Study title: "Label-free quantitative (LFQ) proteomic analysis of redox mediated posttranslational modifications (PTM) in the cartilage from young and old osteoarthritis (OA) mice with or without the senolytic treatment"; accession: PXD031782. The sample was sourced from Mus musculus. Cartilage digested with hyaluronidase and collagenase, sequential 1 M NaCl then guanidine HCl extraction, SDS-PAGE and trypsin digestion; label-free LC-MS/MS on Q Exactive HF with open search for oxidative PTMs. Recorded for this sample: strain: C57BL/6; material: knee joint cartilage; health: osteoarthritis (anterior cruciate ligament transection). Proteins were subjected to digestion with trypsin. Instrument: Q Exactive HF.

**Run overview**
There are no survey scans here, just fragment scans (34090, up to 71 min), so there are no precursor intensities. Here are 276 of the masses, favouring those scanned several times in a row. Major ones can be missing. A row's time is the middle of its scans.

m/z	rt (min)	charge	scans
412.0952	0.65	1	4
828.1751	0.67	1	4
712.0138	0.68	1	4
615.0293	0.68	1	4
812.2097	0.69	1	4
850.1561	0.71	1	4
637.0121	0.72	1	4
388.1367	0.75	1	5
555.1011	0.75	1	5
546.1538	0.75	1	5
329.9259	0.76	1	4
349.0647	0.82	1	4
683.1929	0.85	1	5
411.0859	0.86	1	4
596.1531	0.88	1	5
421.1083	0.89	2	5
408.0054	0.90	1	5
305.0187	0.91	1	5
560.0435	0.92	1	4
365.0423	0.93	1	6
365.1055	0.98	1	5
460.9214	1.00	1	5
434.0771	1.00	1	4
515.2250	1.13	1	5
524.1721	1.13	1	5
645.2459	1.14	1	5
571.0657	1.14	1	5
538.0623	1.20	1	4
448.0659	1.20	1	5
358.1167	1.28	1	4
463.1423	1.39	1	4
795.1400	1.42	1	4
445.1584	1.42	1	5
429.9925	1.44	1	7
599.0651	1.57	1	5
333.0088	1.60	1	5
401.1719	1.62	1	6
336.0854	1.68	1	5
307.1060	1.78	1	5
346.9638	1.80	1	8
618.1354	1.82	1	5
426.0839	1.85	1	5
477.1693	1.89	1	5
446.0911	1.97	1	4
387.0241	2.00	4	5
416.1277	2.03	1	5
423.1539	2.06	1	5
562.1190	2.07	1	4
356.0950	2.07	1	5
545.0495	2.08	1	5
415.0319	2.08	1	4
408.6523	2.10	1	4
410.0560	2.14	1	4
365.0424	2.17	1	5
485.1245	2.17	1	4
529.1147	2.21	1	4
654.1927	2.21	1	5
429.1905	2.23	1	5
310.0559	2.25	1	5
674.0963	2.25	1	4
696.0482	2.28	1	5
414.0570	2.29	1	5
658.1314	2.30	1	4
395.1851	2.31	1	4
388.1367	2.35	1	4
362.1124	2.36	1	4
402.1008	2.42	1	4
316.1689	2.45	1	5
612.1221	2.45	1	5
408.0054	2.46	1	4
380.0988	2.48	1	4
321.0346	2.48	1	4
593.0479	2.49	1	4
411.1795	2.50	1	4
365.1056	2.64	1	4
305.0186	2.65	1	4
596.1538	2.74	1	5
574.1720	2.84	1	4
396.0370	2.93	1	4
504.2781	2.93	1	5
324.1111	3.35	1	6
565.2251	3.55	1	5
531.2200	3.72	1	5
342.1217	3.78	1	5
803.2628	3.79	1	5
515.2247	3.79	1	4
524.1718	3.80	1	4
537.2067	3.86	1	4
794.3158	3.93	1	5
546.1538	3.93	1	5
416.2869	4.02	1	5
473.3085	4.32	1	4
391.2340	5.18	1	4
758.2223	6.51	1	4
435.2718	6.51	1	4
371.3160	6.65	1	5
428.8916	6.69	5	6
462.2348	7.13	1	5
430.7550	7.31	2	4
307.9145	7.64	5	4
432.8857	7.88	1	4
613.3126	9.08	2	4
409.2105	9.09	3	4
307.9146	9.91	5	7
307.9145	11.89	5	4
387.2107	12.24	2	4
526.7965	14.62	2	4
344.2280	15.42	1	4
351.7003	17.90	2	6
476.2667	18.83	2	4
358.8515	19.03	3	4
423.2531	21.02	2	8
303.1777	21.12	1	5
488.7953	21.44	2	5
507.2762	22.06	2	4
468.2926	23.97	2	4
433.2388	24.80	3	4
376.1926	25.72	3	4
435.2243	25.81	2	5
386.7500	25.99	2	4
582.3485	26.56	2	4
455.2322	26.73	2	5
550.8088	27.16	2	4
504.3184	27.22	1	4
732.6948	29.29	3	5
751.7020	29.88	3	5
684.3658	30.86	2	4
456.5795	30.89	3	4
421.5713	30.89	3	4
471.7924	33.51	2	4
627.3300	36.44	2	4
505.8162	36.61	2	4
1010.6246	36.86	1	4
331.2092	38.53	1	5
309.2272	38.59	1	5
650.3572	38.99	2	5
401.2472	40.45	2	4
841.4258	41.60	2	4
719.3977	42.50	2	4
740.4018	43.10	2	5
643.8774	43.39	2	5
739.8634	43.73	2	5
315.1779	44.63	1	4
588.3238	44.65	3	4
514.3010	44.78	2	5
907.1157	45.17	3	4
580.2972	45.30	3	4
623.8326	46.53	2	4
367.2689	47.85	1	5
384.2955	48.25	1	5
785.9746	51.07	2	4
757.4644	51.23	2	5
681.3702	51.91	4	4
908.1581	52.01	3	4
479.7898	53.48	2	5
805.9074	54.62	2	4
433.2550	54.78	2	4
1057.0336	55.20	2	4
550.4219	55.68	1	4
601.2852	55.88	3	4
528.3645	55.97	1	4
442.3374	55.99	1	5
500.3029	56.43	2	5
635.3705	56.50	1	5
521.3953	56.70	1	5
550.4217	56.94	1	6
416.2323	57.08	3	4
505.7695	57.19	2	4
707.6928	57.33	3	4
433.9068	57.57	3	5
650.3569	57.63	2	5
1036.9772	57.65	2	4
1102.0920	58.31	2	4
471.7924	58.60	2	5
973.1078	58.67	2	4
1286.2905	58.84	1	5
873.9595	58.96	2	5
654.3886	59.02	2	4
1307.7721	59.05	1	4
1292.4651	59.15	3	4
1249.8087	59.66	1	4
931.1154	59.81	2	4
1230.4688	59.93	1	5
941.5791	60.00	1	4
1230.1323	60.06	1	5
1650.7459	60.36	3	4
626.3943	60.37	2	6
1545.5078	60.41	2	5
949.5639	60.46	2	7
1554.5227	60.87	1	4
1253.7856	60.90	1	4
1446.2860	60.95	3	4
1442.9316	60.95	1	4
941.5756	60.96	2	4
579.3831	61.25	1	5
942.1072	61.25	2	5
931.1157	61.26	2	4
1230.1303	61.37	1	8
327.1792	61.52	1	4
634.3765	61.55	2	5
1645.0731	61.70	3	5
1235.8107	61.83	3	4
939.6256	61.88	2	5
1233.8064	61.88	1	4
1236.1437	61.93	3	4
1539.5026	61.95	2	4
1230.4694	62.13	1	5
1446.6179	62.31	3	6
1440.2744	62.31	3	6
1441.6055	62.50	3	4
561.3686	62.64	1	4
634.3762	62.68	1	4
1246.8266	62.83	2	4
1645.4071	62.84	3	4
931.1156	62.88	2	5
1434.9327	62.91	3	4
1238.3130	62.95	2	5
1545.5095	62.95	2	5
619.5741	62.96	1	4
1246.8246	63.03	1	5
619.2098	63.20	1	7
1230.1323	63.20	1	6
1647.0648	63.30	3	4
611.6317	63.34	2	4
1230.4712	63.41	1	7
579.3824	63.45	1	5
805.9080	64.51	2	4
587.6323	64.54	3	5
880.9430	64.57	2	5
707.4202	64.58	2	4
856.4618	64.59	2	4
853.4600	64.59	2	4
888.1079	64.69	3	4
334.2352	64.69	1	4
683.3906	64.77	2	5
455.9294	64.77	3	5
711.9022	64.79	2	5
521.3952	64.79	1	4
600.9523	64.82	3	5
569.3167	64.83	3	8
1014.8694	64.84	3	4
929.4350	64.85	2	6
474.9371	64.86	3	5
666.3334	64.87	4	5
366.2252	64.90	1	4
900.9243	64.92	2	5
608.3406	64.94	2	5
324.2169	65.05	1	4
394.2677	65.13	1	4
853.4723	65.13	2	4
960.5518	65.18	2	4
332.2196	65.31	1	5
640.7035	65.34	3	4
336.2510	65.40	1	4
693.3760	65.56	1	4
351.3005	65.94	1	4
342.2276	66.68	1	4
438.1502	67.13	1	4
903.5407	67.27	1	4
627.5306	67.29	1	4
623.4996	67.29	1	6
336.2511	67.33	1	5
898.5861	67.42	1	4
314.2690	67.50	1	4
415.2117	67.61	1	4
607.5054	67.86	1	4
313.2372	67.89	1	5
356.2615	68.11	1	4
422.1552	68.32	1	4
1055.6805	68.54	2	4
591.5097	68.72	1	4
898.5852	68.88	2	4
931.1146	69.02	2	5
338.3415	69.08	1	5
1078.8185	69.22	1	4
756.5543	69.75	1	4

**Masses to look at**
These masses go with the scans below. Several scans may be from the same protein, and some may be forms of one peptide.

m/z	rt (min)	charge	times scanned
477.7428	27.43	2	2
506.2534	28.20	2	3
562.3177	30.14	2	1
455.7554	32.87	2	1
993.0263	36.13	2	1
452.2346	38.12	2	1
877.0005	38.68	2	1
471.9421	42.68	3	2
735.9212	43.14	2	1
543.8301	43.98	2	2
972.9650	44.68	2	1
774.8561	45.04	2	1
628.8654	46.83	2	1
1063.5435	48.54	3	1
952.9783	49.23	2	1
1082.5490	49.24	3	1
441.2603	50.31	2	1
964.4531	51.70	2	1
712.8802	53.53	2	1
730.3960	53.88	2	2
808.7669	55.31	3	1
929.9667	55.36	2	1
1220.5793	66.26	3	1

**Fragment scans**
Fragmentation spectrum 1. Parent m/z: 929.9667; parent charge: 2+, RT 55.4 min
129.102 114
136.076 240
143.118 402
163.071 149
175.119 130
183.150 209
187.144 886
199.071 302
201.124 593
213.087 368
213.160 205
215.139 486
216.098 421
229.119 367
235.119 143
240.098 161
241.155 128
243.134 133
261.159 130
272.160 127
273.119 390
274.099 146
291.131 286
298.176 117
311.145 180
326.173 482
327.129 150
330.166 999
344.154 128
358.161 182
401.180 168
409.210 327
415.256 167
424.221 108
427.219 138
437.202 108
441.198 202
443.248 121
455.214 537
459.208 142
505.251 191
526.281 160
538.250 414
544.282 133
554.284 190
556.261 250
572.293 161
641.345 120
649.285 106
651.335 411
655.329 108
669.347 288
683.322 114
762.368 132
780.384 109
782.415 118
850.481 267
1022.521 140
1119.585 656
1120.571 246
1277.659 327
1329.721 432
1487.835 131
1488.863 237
Fragment assignments:
mz,ion
163.071,y2 +SG
291.131,y3 +Q
215.139,b2 +TI
330.166,b3 +D
443.248,b4 +I
572.293,b5 +E
669.347,b6 +P
273.119,y3-H2O
401.180,y4-H2O
554.284,b5-H2O
651.335,b6-H2O
187.144,a2
415.256,a4
326.173,internal-PDI
344.154,internal-SQQ
358.161,internal-DIE
455.214,internal-DIEP
459.208,internal-DIET
556.261,internal-PDIET
Best match: TIDIEPDIETLLSQQSG
Est. probability: 90%
Protein: Glutathione peroxidase 1 (Gpx1, P11352)

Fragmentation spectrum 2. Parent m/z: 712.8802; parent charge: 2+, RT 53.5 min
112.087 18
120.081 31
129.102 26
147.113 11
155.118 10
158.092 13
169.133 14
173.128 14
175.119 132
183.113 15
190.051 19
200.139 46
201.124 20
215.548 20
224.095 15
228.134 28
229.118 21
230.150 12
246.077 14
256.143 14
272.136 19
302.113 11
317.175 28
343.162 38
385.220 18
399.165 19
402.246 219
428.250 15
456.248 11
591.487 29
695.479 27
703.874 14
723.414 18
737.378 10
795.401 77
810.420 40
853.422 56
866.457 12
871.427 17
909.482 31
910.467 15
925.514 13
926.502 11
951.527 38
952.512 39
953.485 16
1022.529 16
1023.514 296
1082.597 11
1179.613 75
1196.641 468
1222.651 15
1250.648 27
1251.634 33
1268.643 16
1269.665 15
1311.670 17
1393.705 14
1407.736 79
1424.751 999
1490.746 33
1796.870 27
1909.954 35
Fragment assignments:
mz,ion
175.119,y1 +R
402.246,y3 +IN
1082.597,y9
1196.641,y10 +N
1311.670,y11 +D
229.118,b2 +LD
343.162,b3 +N
456.248,b4 +L
1023.514,b9
1250.648,b11 +IN
158.092,y1-NH3
272.136,y2-NH3
385.220,y3-NH3
853.422,y7-NH3
1179.613,y10-NH3
201.124,a2
428.250,a4
1222.651,a11
703.874,prec-H2O²⁺
1424.751,prec
200.139,internal-NL-CO
228.134,internal-NL
112.087,R-NH3 immonium
120.081,F immonium
Best match: LDNLVAIFDINR, carrying a sodium ion in place of a proton (+21.982 Da) at an undetermined site
Est. probability: 90%
Protein: Transketolase (Tkt, P40142)

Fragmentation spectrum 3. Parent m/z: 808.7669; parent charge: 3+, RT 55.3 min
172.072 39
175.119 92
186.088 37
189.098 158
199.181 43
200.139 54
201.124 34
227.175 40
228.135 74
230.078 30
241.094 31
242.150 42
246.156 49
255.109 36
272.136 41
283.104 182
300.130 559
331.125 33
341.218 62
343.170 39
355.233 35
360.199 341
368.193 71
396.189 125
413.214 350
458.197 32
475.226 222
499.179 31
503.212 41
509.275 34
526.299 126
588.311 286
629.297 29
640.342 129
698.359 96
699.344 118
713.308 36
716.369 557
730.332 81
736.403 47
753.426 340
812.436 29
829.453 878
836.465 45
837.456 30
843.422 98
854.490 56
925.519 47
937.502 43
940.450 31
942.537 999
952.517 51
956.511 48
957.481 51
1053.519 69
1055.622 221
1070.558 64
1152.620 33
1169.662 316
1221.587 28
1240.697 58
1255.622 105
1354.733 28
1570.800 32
Fragment assignments:
mz,ion
175.119,y1 +R
246.156,y2 +A
360.199,y3 +N
475.226,y4 +D
588.311,y5 +I
716.369,y6 +Q
829.453,y7 +L
942.537,y8 +L
1055.622,y9 +I
1169.662,y10 +N
1240.697,y11 +A
1354.733,y12 +N
172.072,b1 +[Carbamidomethyl]-N
300.130,b2 +Q
413.214,b3 +I
526.299,b4 +L
640.342,b5 +N
753.426,b6 +L
1070.558,b9 +TTD
1255.622,b11 +NA
343.170,y3-NH3
458.197,y4-NH3
698.359,y6-H2O
699.344,y6-NH3
925.519,y8-NH3
283.104,b2-NH3
396.189,b3-NH3
509.275,b4-NH3
736.403,b6-NH3
836.465,b7-H2O
937.502,b8-H2O
1053.519,b9-NH3
272.136,a2
186.088,internal-NA
199.181,internal-IL-CO
200.139,internal-LN-CO
227.175,internal-IL
228.135,internal-LN
230.078,internal-DN
242.150,internal-QI
331.125,internal-TDN
341.218,internal-ILN
355.233,internal-QIL
Best match: [Carbamidomethyl]-NQILNLTTDNANILLQIDNAR
Est. probability: 80%
Other contenders: other 20%
Protein: Keratin, type I cytoskeletal 10 (KRT10, P13645, Homo sapiens) (or a close relative), a common contaminant, if the peptide is right

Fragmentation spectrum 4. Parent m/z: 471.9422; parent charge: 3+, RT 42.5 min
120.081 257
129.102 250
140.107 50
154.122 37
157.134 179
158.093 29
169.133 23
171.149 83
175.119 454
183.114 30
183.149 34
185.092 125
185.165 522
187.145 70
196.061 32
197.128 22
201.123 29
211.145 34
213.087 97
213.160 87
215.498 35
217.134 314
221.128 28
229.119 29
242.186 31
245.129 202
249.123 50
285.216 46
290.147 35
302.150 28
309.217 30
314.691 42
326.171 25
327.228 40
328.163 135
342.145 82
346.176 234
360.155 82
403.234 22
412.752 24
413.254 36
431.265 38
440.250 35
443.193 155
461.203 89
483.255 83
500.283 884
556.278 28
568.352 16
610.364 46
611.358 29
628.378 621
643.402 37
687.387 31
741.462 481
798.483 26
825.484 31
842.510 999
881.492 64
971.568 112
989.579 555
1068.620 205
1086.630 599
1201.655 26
Fragment assignments:
mz,ion
175.119,y1 +R
290.147,y2 +D
403.234,y3 +L
500.283,y4 +P
628.378,y5 +K
314.691,y5²⁺
741.462,y6 +I
842.510,y7 +T
989.579,y8 +F
1086.630,y9 +P
1201.655,y10 +D
213.160,b2 +VL
158.093,y1-NH3
483.255,y4-NH3
610.364,y5-H2O
611.358,y5-NH3
825.484,y7-NH3
412.752,y7-H2O²⁺
971.568,y8-H2O
1068.620,y9-H2O
185.165,a2
183.149,internal-PL-CO
185.092,internal-DP-CO
201.123,internal-LD-CO
211.145,internal-PL
213.087,internal-DP
217.134,internal-PF-CO
221.128,internal-FT-CO
229.119,internal-LD
242.186,internal-IK
245.129,internal-PF
249.123,internal-FT
326.171,internal-LDP
328.163,internal-PFT-H2O
346.176,internal-PFT
360.155,internal-DPF
461.203,internal-DPFT
120.081,F immonium
Best match: VLDPFTIKPLDR
Est. probability: 99%
Protein: Transketolase (Tkt, P40142)

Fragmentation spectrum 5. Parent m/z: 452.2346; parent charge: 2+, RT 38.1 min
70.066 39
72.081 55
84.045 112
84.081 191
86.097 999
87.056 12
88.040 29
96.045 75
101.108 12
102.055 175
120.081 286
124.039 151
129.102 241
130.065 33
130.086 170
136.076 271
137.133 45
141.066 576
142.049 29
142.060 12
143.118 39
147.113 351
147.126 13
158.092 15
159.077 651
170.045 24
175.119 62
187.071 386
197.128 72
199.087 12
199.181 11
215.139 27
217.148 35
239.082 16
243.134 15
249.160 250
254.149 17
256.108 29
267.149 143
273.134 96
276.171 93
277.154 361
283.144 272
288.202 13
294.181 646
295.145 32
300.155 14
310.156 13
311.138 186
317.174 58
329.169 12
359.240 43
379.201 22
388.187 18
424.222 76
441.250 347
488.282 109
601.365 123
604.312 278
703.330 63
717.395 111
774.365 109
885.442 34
Fragment assignments:
mz,ion
147.113,y1 +K
294.181,y2 +F
441.250,y3 +F
604.312,y4 +Y
717.395,y5 +I
187.071,b2 +GE
300.155,b3 +I
129.102,y1-H2O
130.086,y1-NH3
276.171,y2-H2O
277.154,y2-NH3
424.222,y3-NH3
159.077,a2
215.139,internal-EI-CO
243.134,internal-EI
267.149,internal-FF-CO
283.144,internal-YF-CO
295.145,internal-FF
311.138,internal-YF
84.045,E-H2O immonium
84.081,K-NH3 immonium
86.097,L/I immonium
101.108,K immonium
102.055,E immonium
120.081,F immonium
136.076,Y immonium
Best match: GEIYFFK
Est. probability: 99%
Protein: Neutrophil collagenase (Mmp8, O70138)

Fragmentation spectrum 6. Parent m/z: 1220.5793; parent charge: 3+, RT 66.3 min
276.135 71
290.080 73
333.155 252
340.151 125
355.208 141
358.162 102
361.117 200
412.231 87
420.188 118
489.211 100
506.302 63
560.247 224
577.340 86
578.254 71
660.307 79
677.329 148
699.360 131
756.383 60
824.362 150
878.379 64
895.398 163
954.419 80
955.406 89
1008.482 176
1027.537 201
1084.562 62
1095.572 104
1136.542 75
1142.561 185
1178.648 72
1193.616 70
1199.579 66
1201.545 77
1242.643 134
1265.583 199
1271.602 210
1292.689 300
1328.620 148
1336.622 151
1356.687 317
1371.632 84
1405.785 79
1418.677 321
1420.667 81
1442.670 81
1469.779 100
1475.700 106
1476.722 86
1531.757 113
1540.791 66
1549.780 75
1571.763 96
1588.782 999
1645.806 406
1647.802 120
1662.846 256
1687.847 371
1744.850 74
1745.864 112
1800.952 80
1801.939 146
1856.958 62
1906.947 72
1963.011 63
Fragment assignments:
mz,ion
355.208,y3 +HAK
699.360,y6 +C[Carbamidomethyl]AI
1027.537,y9 +TNL
1142.561,y10 +D
1271.602,y11 +E
1418.677,y12 +F
1531.757,y13 +L
1588.782,y14 +G
1687.847,y15 +V
333.155,b2 +[Carbamidomethyl]-FQ
420.188,b3 +S
578.254,b5 +SA
677.329,b6 +V
824.362,b7 +M[Oxidation]
895.398,b8 +A
1008.482,b9 +L
1136.542,b10 +Q
1265.583,b11 +E
1336.622,b12 +A
1571.763,y14-NH3
489.211,b4-H2O
560.247,b5-H2O
878.379,b8-NH3
290.080,internal-C[Carbamidomethyl]E
361.117,internal-EAC[Carbamidomethyl]
Best match: [Carbamidomethyl]-FQSSAVM[Oxidation]ALQEAC[Carbamidomethyl]EAYLVGLFEDTNLC[Carbamidomethyl]AIHAK
Est. probability: 75%
Other contenders: other 25%
Protein: Histone H3.1 (H3c1, P68433), if the peptide is right

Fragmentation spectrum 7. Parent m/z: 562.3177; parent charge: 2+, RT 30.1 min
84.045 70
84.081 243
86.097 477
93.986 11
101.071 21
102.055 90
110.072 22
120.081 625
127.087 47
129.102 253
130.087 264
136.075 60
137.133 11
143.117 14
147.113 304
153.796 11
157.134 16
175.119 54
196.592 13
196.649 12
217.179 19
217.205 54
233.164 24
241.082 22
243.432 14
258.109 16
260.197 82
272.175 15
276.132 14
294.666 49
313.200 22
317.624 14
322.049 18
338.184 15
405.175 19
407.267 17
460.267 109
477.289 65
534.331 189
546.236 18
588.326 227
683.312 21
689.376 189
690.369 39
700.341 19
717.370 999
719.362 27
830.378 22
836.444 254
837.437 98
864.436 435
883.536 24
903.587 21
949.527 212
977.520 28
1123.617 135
Fragment assignments:
mz,ion
147.113,y1 +K
260.197,y2 +I
407.267,y3 +F
313.200,b2 +[Carbamidomethyl]-RV
460.267,b3 +F
588.326,b4 +Q
294.666,b4²⁺
717.370,b5 +E
864.436,b6 +F
977.520,b7 +I
129.102,y1-H2O
130.087,y1-NH3
700.341,b5-NH3
689.376,a5
836.444,a6
949.527,a7
258.109,internal-QE
276.132,internal-FQ
405.175,internal-FQE
84.045,E-H2O immonium
84.081,K-NH3 immonium
86.097,L/I immonium
101.071,Q immonium
102.055,E immonium
120.081,F immonium
Best match: [Carbamidomethyl]-RVFQEFIK
Est. probability: 60%
Other contenders: other 40%
Protein: Annexin A6 (Anxa6, P14824), if the peptide is right

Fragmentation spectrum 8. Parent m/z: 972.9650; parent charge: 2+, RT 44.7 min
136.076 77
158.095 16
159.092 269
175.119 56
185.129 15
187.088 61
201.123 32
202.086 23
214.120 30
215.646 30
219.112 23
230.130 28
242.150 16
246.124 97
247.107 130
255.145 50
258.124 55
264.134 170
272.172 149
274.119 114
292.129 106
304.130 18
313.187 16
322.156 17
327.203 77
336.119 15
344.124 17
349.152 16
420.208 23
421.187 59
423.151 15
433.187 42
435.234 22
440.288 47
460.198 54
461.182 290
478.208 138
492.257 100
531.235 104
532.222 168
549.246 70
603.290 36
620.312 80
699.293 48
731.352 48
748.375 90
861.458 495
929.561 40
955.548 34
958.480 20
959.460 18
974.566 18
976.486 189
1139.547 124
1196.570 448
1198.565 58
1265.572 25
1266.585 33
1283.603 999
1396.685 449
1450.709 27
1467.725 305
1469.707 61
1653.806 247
Fragment assignments:
mz,ion
175.119,y1 +R
272.172,y2 +P
435.234,y3 +Y
492.257,y4 +G
620.312,y5 +Q
748.375,y6 +Q
861.458,y7 +L
976.486,y8 +D
1139.547,y9 +Y
1196.570,y10 +G
1283.603,y11 +S
1396.685,y12 +L
1467.725,y13 +A
1653.806,y14 +W
292.129,b2 +QY
478.208,b3 +W
549.246,b4 +A
158.095,y1-NH3
255.145,y2-NH3
603.290,y5-NH3
958.480,y8-H2O
959.460,y8-NH3
1266.585,y11-NH3
1450.709,y13-NH3
274.119,b2-H2O
460.198,b3-H2O
461.182,b3-NH3
531.235,b4-H2O
532.222,b4-NH3
731.352,b6-H2O
264.134,a2
185.129,internal-AL
201.123,internal-LS
230.130,internal-WA-CO
242.150,internal-LQ
258.124,internal-WA
336.119,internal-GYD
349.152,internal-QGY
421.187,internal-YWA
423.151,internal-SGYD
136.076,Y immonium
159.092,W immonium
Best match: QYWALSGYDLQQGYPR
Est. probability: 99%
Protein: Neutrophil collagenase (Mmp8, O70138)

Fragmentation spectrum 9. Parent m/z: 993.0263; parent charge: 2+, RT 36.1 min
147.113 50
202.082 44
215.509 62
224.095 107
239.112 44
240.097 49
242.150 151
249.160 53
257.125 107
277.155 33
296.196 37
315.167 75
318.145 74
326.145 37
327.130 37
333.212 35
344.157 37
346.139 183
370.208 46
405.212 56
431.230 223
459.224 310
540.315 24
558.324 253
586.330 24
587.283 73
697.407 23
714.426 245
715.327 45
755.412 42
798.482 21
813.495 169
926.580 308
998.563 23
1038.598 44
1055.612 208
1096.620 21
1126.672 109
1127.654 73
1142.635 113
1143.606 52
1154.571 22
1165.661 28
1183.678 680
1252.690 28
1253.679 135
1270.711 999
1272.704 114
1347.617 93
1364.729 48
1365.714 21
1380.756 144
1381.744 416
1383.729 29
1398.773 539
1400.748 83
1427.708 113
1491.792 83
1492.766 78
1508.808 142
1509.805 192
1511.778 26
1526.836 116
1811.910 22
Fragment assignments:
mz,ion
147.113,y1 +K
333.212,y3 +SV
558.324,y6 +PGA
714.426,y7 +R
813.495,y8 +V
926.580,y9 +L
1055.612,y10 +E
1126.672,y11 +A
1183.678,y12 +G
1270.711,y13 +S
1398.773,y14 +Q
1526.836,y15 +Q
346.139,b3 +[Gln->pyro-Glu]-QAY
459.224,b4 +L
587.283,b5 +Q
1427.708,b13
540.315,y6-H2O
697.407,y7-NH3
1038.598,y10-NH3
1165.661,y12-H2O
1252.690,y13-H2O
1253.679,y13-NH3
1380.756,y14-H2O
1381.744,y14-NH3
1508.808,y15-H2O
1509.805,y15-NH3
755.412,y15-NH3²⁺
318.145,a3
431.230,a4
242.150,internal-LQ
249.160,internal-YL-CO
257.125,internal-QQ
277.155,internal-YL
315.167,internal-GASV
326.145,internal-QQS-H2O
344.157,internal-QQS
370.208,internal-LQQ
405.212,internal-YLQ
Best match: [Gln->pyro-Glu]-QAYLQQSGAELVRPGASVK
Est. probability: 99%
Protein: Immunoglobulin heavy variable V1-12 (Ighv1-12, A0A0A6YXJ9)

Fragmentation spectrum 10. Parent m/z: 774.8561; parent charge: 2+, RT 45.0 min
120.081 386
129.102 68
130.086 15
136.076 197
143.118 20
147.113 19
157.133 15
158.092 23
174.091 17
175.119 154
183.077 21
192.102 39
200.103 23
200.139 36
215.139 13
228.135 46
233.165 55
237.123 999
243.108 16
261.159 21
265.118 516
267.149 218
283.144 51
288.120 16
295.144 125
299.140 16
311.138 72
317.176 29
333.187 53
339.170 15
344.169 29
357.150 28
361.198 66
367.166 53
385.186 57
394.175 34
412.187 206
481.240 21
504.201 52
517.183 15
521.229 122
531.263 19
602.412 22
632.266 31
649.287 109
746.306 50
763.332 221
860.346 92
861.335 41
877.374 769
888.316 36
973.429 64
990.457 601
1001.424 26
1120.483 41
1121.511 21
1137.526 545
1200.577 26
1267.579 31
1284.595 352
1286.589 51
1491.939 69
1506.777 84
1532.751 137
Fragment assignments:
mz,ion
175.119,y1 +R
361.198,y2 +W
521.229,y3 +C[Carbamidomethyl]
649.287,y4 +Q
763.332,y5 +N
877.374,y6 +N
990.457,y7 +I
1137.526,y8 +F
1284.595,y9 +F
265.118,b2 +TY
412.187,b3 +F
158.092,y1-NH3
344.169,y2-NH3
504.201,y3-NH3
632.266,y4-NH3
746.306,y5-NH3
860.346,y6-NH3
973.429,y7-NH3
1267.579,y9-NH3
394.175,b3-H2O
237.123,a2
200.139,internal-IN-CO
228.135,internal-IN
233.165,internal-FI-CO
243.108,internal-NQ
261.159,internal-FI
267.149,internal-FF-CO
283.144,internal-YF-CO
295.144,internal-FF
311.138,internal-YF
357.150,internal-NNQ
517.183,internal-NNQC[Carbamidomethyl]
120.081,F immonium
136.076,Y immonium
Best match: TYFFINNQC[Carbamidomethyl]WR
Est. probability: 99%
Protein: Neutrophil collagenase (Mmp8, O70138)

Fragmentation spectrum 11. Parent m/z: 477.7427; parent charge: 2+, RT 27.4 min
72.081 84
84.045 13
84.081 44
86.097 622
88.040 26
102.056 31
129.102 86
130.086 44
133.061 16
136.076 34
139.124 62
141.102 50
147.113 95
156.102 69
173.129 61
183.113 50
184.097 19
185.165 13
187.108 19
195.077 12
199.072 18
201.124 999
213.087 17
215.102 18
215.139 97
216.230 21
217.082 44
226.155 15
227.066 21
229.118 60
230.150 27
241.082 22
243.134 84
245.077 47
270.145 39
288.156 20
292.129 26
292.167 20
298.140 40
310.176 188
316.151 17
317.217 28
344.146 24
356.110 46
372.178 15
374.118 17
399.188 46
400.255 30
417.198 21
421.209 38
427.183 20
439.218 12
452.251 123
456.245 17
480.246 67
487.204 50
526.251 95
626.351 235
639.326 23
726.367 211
Fragment assignments:
mz,ion
147.113,y1 +K
310.176,y2 +Y
439.218,y3 +E
526.251,y4 +S
726.367,y6 +SL
229.118,b2 +DI
316.151,b3 +S
129.102,y1-H2O
130.086,y1-NH3
292.167,y2-H2O
421.209,y3-H2O
298.140,b3-H2O
88.040,a1
201.124,a2
288.156,a3
199.072,internal-SE-H2O
217.082,internal-SE
417.198,internal-SLSE
84.045,E-H2O immonium
84.081,K-NH3 immonium
86.097,L/I immonium
102.056,E immonium
136.076,Y immonium
Best match: DISLSEYK
Est. probability: 99%
Protein: Peroxiredoxin-1 (Prdx1, P35700)

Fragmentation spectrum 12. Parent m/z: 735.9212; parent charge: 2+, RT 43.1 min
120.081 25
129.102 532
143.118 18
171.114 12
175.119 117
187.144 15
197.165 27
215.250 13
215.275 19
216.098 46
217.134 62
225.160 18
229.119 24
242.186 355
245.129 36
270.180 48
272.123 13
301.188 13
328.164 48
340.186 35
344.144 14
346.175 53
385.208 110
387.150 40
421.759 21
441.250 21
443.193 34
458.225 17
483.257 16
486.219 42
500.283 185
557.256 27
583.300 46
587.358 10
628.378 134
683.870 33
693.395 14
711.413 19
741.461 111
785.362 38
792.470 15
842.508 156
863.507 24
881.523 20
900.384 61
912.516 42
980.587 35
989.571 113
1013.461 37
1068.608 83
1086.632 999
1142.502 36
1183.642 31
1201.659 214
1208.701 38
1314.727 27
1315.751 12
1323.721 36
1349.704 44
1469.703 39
Against scan 4, this peptide measures about 57.02 Da heavier. Recurring here: that scan's y1, y4, y5, y6, y7, y8, y9 and y10. Moved by the same mass: scan 4's b2 to 270.180.
Fragment assignments:
mz,ion
175.119,y1 +R
500.283,y4 +PLD
628.378,y5 +K
741.461,y6 +I
842.508,y7 +T
421.759,y7²⁺
989.571,y8 +F
1086.632,y9 +P
1201.659,y10 +D
270.180,b2 +[Carbamidomethyl]-VL
385.208,b3 +D
1068.608,b9
483.257,y4-NH3
1183.642,y10-H2O
129.102,a1
242.186,a2
217.134,internal-PF-CO
229.119,internal-LD
245.129,internal-PF
328.164,internal-PFT-H2O
346.175,internal-PFT
587.358,internal-PFTIK
120.081,F immonium
Best match: [Carbamidomethyl]-VLDPFTIKPLDR
Est. probability: 65%
Other contenders: other 35%
Protein: Transketolase (Tkt, P40142), if the peptide is right

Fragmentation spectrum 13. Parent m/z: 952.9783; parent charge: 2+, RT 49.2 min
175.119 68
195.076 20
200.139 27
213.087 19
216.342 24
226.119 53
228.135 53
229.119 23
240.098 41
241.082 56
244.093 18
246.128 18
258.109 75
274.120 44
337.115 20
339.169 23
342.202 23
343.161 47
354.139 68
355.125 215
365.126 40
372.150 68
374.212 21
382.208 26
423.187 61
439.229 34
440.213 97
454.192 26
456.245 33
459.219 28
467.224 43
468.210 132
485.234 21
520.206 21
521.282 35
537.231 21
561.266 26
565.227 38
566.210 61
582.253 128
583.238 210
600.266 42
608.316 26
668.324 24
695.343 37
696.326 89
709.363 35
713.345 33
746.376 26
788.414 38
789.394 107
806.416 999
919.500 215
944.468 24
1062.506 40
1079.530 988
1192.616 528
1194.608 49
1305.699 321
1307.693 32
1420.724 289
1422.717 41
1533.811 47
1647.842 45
Fragment assignments:
mz,ion
175.119,y1 +R
374.212,y3 +QA
521.282,y4 +F
608.316,y5 +S
709.363,y6 +T
806.416,y7 +P
919.500,y8 +I
1079.530,y9 +C[Carbamidomethyl]
1192.616,y10 +I
1305.699,y11 +L
1420.724,y12 +D
1533.811,y13 +L
1647.842,y14 +N
258.109,b2 +QE
372.150,b3 +N
485.234,b4 +L
600.266,b5 +D
713.345,b6 +L
789.394,y7-NH3
1062.506,y9-NH3
240.098,b2-H2O
241.082,b2-NH3
354.139,b3-H2O
355.125,b3-NH3
467.224,b4-H2O
468.210,b4-NH3
582.253,b5-H2O
583.238,b5-NH3
695.343,b6-H2O
696.326,b6-NH3
944.468,prec-NH3²⁺
200.139,internal-NL-CO
228.135,internal-NL
229.119,internal-LD
244.093,internal-EN
246.128,internal-IC[Carbamidomethyl]-CO
274.120,internal-IC[Carbamidomethyl]
342.202,internal-LDL
343.161,internal-NLD
456.245,internal-NLDL
561.266,internal-PTSFQ
Best match: QENLDLIC[Carbamidomethyl]IPTSFQAR
Est. probability: 99%
Protein: Ribose-5-phosphate isomerase (Rpia, P47968)

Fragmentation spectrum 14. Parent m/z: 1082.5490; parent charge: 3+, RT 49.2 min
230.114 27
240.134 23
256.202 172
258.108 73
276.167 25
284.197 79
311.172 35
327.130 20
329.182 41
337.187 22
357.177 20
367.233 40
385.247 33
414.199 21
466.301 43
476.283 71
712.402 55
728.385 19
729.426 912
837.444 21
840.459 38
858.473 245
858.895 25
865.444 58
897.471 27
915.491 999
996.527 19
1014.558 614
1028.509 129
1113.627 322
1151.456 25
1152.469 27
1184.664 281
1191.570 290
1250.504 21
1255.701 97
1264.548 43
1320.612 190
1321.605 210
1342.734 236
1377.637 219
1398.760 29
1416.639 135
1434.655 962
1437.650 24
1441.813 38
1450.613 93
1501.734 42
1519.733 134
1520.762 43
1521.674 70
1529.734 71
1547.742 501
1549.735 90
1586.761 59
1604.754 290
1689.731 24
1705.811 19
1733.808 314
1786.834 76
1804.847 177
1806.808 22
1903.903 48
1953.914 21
Fragment assignments:
mz,ion
276.167,y2 +TR
476.283,y4 +TV
729.426,y7 +PGV
858.473,y8 +E
915.491,y9 +G
1014.558,y10 +V
1113.627,y11 +V
1184.664,y12 +A
1255.701,y13 +A
1342.734,y14 +S
1441.813,y15 +V
284.197,b2 +[Carbamidomethyl]-IL
385.247,b3 +T
728.385,b6 +VED
865.444,b7 +H
1028.509,b8 +Y
1191.570,b9 +Y
1320.612,b10 +E
1377.637,b11 +G
1434.655,b12 +G
1547.742,b13 +I
1604.754,b14 +G
1733.808,b15 +E
1804.847,b16 +A
1903.903,b17 +V
712.402,y7-NH3
840.459,y8-H2O
367.233,b3-H2O
466.301,b4-H2O
1416.639,b12-H2O
1529.734,b13-H2O
1586.761,b14-H2O
1786.834,b16-H2O
256.202,a2
837.444,a7
1705.811,a15
230.114,internal-SAA
258.108,internal-GEA
329.182,internal-AVSA
357.177,internal-EGGI
1321.605,b10+i
Best match: [Carbamidomethyl]-ILTVEDHYYEGGIGEAVSAAVVGEPGVTVTR
Est. probability: 65%
Other contenders: other 35%
Protein: Transketolase (Tkt, P40142), if the peptide is right

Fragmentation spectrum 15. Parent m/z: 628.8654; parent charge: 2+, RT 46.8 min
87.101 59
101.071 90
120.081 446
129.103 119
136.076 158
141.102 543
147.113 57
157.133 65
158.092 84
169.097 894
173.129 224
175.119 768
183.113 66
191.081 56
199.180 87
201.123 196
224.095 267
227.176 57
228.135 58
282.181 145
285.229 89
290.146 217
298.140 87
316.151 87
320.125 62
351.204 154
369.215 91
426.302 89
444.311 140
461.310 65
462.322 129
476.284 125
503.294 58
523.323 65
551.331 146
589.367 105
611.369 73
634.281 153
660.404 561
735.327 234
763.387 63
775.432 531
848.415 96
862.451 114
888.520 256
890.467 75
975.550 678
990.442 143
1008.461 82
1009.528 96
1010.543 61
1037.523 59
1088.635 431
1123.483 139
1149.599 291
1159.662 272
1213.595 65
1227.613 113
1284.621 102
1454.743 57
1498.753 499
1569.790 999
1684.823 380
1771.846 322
Fragment assignments:
mz,ion
175.119,y1 +R
476.284,y4 +TSL
589.367,y5 +I
660.404,y6 +A
775.432,y7 +D
888.520,y8 +L
975.550,y9 +S
1088.635,y10 +L
1159.662,y11 +A
169.097,b2 +PA
282.181,b3 +L
369.215,b4 +S
158.092,y1-NH3
351.204,b4-H2O
141.102,a2
173.129,internal-LS-CO
183.113,internal-LS-H2O
201.123,internal-LS
298.140,internal-SLD-H2O
316.151,internal-SLD
Best match: PALSLDAITSLR
Est. probability: 99%
Protein: Collagenase 3 (Mmp13, P33435)

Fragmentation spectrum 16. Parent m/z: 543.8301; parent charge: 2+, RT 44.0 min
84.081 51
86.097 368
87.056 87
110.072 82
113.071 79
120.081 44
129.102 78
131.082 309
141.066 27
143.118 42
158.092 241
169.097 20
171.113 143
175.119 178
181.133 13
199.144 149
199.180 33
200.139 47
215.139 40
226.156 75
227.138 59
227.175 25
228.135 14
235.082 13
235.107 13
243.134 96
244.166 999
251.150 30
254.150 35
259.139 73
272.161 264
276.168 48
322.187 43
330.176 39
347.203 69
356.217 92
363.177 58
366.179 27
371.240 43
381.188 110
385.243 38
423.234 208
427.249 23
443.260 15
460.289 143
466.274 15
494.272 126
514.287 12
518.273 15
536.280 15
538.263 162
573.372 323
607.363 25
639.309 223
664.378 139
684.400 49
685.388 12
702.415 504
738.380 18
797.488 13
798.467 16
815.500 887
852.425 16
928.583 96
Fragment assignments:
mz,ion
175.119,y1 +R
276.168,y2 +T
347.203,y3 +A
460.289,y4 +L
573.372,y5 +I
702.415,y6 +E
815.500,y7 +I
928.583,y8 +L
272.161,b2 +[Carbamidomethyl]-TL
385.243,b3 +I
514.287,b4 +E
158.092,y1-NH3
259.139,y2-NH3
330.176,y3-NH3
443.260,y4-NH3
684.400,y6-H2O
685.388,y6-NH3
797.488,y7-H2O
798.467,y7-NH3
254.150,b2-H2O
131.082,a1
244.166,a2
199.180,internal-LI-CO
215.139,internal-IE-CO
227.175,internal-LI
243.134,internal-IE
356.217,internal-LIE
86.097,L/I immonium
Best match: [Carbamidomethyl]-TLIEILATR
Est. probability: 85%
Other contenders: other 15%
Protein: Annexin A6 (Anxa6, P14824)

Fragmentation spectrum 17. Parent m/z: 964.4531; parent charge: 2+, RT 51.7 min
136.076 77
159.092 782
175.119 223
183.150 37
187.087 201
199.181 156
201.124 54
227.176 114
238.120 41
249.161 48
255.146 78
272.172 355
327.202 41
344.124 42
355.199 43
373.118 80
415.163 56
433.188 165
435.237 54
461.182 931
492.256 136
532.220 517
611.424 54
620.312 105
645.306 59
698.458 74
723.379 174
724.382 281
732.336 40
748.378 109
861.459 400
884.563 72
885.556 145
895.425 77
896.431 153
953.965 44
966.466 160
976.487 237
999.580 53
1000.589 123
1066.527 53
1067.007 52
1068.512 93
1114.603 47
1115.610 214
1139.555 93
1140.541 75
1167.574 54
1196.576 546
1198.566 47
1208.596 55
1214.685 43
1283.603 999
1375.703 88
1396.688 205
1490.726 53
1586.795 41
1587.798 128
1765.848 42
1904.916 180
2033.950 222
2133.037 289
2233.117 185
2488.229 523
Compared with scan 8, this peptide measures about 17.02 Da lighter. The peaks in common include scan 8's y5, y6, y7, y8, y9, y10, y11 and y12. Moved by the same mass: that scan's b3 to 461.182, b4 to 532.220.
Fragment assignments:
mz,ion
175.119,y1 +R
272.172,y2 +P
435.237,y3 +Y
492.256,y4 +G
620.312,y5 +Q
748.378,y6 +Q
861.459,y7 +L
976.487,y8 +D
1139.555,y9 +Y
1196.576,y10 +G
1283.603,y11 +S
1396.688,y12 +L
461.182,b3 +[Gln->pyro-Glu]-QYW
532.220,b4 +A
645.306,b5 +L
732.336,b6 +S
255.146,y2-NH3
433.188,a3
201.124,internal-LS
136.076,Y immonium
159.092,W immonium
Best match: [Gln->pyro-Glu]-QYWALSGYDLQQGYPR
Est. probability: 99%
Protein: Neutrophil collagenase (Mmp8, O70138)

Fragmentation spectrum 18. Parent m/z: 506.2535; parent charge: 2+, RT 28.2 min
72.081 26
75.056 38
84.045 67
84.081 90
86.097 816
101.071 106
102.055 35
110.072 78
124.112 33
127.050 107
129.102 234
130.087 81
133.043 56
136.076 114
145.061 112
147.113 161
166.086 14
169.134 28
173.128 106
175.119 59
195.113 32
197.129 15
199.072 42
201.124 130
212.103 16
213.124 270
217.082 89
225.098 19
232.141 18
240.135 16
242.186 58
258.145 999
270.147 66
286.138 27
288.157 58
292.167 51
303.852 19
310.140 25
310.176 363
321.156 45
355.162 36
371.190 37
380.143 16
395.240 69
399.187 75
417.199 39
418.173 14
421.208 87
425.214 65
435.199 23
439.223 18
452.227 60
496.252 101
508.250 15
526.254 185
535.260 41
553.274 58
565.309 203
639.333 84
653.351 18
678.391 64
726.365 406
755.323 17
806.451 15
Relative to scan 11, this peptide measures about 57.02 Da heavier. Recurring here: scan 11's y1, y2, y3, y4 and y6. Moved by the same mass: that scan's b2 to 286.138.
Fragment assignments:
mz,ion
147.113,y1 +K
310.176,y2 +Y
439.223,y3 +E
526.254,y4 +S
639.333,y5 +L
726.365,y6 +S
286.138,b2 +[Carbamidomethyl]-DI
129.102,y1-H2O
130.087,y1-NH3
292.167,y2-H2O
421.208,y3-H2O
355.162,b3-H2O
145.061,a1
258.145,a2
173.128,internal-IS-CO
199.072,internal-SE-H2O
201.124,internal-IS
217.082,internal-SE
270.147,internal-SLS-H2O
288.157,internal-SLS
380.143,internal-SEY
417.199,internal-SLSE
84.045,E-H2O immonium
84.081,K-NH3 immonium
86.097,L/I immonium
102.055,E immonium
136.076,Y immonium
Best match: [Carbamidomethyl]-DISLSEYK
Est. probability: 75%
Other contenders: other 25%
Protein: Peroxiredoxin-1 (Prdx1, P35700), if the peptide is right

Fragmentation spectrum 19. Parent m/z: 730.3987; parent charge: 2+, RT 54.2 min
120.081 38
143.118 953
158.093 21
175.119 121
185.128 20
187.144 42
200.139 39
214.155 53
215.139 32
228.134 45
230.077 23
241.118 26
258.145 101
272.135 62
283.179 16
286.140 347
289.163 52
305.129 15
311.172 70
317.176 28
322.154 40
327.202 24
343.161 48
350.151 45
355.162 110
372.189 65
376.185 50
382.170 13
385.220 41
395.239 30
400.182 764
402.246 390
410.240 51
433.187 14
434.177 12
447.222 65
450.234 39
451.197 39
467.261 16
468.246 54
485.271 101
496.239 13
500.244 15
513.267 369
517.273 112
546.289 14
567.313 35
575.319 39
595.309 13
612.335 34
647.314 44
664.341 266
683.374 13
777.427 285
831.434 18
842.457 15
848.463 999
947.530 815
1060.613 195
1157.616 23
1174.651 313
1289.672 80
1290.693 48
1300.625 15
Fragment assignments:
mz,ion
175.119,y1 +R
289.163,y2 +N
402.246,y3 +I
517.273,y4 +D
664.341,y5 +F
777.427,y6 +I
848.463,y7 +A
947.530,y8 +V
1060.613,y9 +L
1174.651,y10 +N
286.140,b2 +[Carbamidomethyl]-LD
400.182,b3 +N
513.267,b4 +L
612.335,b5 +V
683.374,b6 +A
158.093,y1-NH3
272.135,y2-NH3
385.220,y3-NH3
500.244,y4-NH3
647.314,y5-NH3
831.434,y7-NH3
382.170,b3-H2O
496.239,b4-NH3
595.309,b5-NH3
143.118,a1
258.145,a2
372.189,a3
485.271,a4
185.128,internal-AI
200.139,internal-NL-CO
228.134,internal-NL
230.077,internal-DN
327.202,internal-NLV
343.161,internal-DNL
376.185,internal-IFD
447.222,internal-AIFD
120.081,F immonium
Best match: [Carbamidomethyl]-LDNLVAIFDINR
Est. probability: 70%
Other contenders: other 30%
Protein: Transketolase (Tkt, P40142), if the peptide is right

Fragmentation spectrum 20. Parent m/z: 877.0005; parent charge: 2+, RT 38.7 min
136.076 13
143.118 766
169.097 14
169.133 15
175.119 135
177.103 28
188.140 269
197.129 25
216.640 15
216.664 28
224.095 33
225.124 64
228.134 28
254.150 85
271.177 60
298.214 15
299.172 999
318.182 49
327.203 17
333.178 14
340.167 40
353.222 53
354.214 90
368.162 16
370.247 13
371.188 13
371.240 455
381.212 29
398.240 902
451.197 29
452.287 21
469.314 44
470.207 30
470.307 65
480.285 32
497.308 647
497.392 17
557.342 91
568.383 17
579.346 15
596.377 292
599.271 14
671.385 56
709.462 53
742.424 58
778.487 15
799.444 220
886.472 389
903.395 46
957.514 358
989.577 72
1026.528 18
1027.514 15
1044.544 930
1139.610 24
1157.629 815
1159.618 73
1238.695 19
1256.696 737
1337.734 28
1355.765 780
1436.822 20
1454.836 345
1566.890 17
Fragment assignments:
mz,ion
175.119,y1 +R
371.240,y3 +PV
470.307,y4 +V
557.342,y5 +S
671.385,y6 +N
742.424,y7 +A
799.444,y8 +G
886.472,y9 +S
957.514,y10 +A
1044.544,y11 +S
1157.629,y12 +L
1256.696,y13 +V
1355.765,y14 +V
1454.836,y15 +V
299.172,b2 +[Carbamidomethyl]-IQ
398.240,b3 +V
497.308,b4 +V
596.377,b5 +V
709.462,b6 +L
354.214,y3-NH3
1026.528,y11-H2O
1027.514,y11-NH3
1139.610,y12-H2O
1238.695,y13-H2O
1436.822,y15-H2O
381.212,b3-NH3
480.285,b4-NH3
579.346,b5-NH3
778.487,b7-H2O
143.118,a1
271.177,a2
370.247,a3
469.314,a4
568.383,a5
169.133,internal-VP-CO
197.129,internal-VP
228.134,internal-QV
298.214,internal-VVV
327.203,internal-QVV
Best match: [Carbamidomethyl]-IQVVVLSASGANSVPVR
Est. probability: 65%
Other contenders: other 35%
Protein: Basement membrane-specific heparan sulfate proteoglycan core protein (Hspg2, E9PZ16), if the peptide is right

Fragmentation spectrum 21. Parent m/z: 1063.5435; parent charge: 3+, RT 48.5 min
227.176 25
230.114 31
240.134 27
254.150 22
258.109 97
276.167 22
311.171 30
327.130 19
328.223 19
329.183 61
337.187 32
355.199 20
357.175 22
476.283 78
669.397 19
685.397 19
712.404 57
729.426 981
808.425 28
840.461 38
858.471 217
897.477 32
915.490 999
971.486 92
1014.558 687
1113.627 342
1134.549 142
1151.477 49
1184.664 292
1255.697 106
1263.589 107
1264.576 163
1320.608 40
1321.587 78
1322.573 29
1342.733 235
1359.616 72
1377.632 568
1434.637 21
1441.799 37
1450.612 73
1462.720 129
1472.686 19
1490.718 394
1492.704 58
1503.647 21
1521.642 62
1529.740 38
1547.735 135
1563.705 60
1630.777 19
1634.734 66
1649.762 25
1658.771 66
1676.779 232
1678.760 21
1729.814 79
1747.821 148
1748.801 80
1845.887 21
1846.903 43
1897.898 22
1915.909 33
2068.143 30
Fragment assignments:
mz,ion
276.167,y2 +TR
476.283,y4 +TV
729.426,y7 +PGV
858.471,y8 +E
915.490,y9 +G
1014.558,y10 +V
1113.627,y11 +V
1184.664,y12 +A
1255.697,y13 +A
1342.733,y14 +S
1441.799,y15 +V
227.176,b2 +IL
328.223,b3 +T
808.425,b7
971.486,b8 +Y
1134.549,b9 +Y
1263.589,b10 +E
1320.608,b11 +G
1377.632,b12 +G
1490.718,b13 +I
1547.735,b14 +G
1676.779,b15 +E
1747.821,b16 +A
1846.903,b17 +V
712.404,y7-NH3
840.461,y8-H2O
897.477,y9-H2O
1359.616,b12-H2O
1529.740,b14-H2O
1658.771,b15-H2O
1729.814,b16-H2O
1915.909,b18-H2O
1462.720,a13
230.114,internal-SAA
254.150,internal-PGV
258.109,internal-GEA
329.183,internal-AVSA
355.199,internal-PGVT
357.175,internal-EGGI
Best match: ILTVEDHYYEGGIGEAVSAAVVGEPGVTVTR
Est. probability: 99%
Protein: Transketolase (Tkt, P40142)

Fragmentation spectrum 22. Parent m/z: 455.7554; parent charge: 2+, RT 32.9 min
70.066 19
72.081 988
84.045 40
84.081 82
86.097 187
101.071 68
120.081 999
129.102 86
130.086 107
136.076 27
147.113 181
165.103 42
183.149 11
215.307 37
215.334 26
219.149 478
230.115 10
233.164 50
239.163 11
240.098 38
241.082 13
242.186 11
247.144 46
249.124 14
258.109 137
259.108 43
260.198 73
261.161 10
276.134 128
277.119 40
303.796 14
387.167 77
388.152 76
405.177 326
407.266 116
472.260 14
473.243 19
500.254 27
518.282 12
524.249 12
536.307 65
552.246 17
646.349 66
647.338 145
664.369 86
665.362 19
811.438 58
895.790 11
Fragment assignments:
mz,ion
147.113,y1 +K
260.198,y2 +I
407.266,y3 +F
536.307,y4 +E
664.369,y5 +Q
811.438,y6 +F
247.144,b2 +VF
129.102,y1-H2O
130.086,y1-NH3
242.186,y2-H2O
646.349,y5-H2O
647.338,y5-NH3
219.149,a2
230.115,internal-QE-CO
233.164,internal-FI-CO
240.098,internal-QE-H2O
249.124,internal-EF-CO
258.109,internal-QE
259.108,internal-EF-H2O
261.161,internal-FI
276.134,internal-FQ
277.119,internal-EF
387.167,internal-FQE-H2O
405.177,internal-FQE
552.246,internal-FQEF
72.081,V immonium
84.045,E-H2O immonium
84.081,K-NH3 immonium
86.097,L/I immonium
101.071,Q immonium
120.081,F immonium
Best match: VFQEFIK
Est. probability: 99%
Protein: Annexin A6 (Anxa6, P14824)

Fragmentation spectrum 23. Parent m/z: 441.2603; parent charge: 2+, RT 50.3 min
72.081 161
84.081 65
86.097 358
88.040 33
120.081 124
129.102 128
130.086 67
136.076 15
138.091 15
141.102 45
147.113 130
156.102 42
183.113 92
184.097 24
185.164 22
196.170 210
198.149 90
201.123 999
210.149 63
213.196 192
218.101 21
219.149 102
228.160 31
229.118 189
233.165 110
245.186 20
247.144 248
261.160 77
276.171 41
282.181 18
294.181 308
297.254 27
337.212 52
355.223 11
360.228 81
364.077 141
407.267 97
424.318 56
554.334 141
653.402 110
Fragment assignments:
mz,ion
147.113,y1 +K
294.181,y2 +F
407.267,y3 +L
554.334,y4 +F
653.402,y5 +V
229.118,b2 +DL
129.102,y1-H2O
130.086,y1-NH3
276.171,y2-H2O
88.040,a1
201.123,a2
219.149,internal-VF-CO
233.165,internal-FL-CO
247.144,internal-VF
261.160,internal-FL
360.228,internal-LVF
72.081,V immonium
84.081,K-NH3 immonium
86.097,L/I immonium
120.081,F immonium
Best match: DLVFLFK
Est. probability: 99%
Protein: Neutrophil collagenase (Mmp8, O70138)

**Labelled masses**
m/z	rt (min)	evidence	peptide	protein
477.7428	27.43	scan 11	DISLSEYK	Prdx1
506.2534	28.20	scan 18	[Carbamidomethyl]-DISLSEYK (uncertain)	Prdx1, if the peptide is right
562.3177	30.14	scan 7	[Carbamidomethyl]-RVFQEFIK (uncertain)	Anxa6, if the peptide is right
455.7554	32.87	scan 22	VFQEFIK	Anxa6
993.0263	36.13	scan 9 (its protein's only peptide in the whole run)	[Gln->pyro-Glu]-QAYLQQSGAELVRPGASVK	Ighv1-12 (rests on one peptide)
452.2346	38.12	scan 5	GEIYFFK	Mmp8
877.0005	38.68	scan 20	[Carbamidomethyl]-IQVVVLSASGANSVPVR (uncertain)	Hspg2, if the peptide is right
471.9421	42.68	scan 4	VLDPFTIKPLDR	Tkt
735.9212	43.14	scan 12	[Carbamidomethyl]-VLDPFTIKPLDR (uncertain)	Tkt, if the peptide is right
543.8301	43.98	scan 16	[Carbamidomethyl]-TLIEILATR	Anxa6
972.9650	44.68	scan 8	QYWALSGYDLQQGYPR	Mmp8
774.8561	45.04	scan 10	TYFFINNQC[Carbamidomethyl]WR	Mmp8
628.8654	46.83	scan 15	PALSLDAITSLR	Mmp13
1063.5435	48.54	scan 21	ILTVEDHYYEGGIGEAVSAAVVGEPGVTVTR	Tkt
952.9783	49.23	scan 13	QENLDLIC[Carbamidomethyl]IPTSFQAR	Rpia
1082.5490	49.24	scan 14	[Carbamidomethyl]-ILTVEDHYYEGGIGEAVSAAVVGEPGVTVTR (uncertain)	Tkt, if the peptide is right
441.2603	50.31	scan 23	DLVFLFK	Mmp8
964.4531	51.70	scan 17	[Gln->pyro-Glu]-QYWALSGYDLQQGYPR	Mmp8
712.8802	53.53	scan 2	LDNLVAIFDINR with a sodium ion in place of a proton (+21.982 Da); the site is not settled	Tkt
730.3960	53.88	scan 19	[Carbamidomethyl]-LDNLVAIFDINR (uncertain)	Tkt, if the peptide is right
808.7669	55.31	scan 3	[Carbamidomethyl]-NQILNLTTDNANILLQIDNAR (uncertain)	KRT10 of Homo sapiens (or a close relative), a contaminant, if the peptide is right
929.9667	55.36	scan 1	TIDIEPDIETLLSQQSG	Gpx1
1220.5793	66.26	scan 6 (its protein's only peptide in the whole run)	[Carbamidomethyl]-FQSSAVM[Oxidation]ALQEAC[Carbamidomethyl]EAYLVGLFEDTNLC[Carbamidomethyl]AIHAK (uncertain)	H3c1, if the peptide is right (rests on one peptide)

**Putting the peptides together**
- Scans 2, 4 and 21: 3 peptides of Transketolase (Tkt, P40142). These scans cover residues 175-186, 531-542 and 556-586 of its 623 residues. Scans 12, 14 and 19 may belong here too.
- Scans 5, 8, 10, 17 and 23: 4 peptides of Neutrophil collagenase (Mmp8, O70138). These scans cover residues 293-299, 339-345, 348-363 and 387-397 of its 465 residues.
- Scans 16 and 22: 2 peptides of Annexin A6 (Anxa6, P14824). These scans cover residues 457-465 and 562-568 of its 673 residues. Scan 7 may belong here too.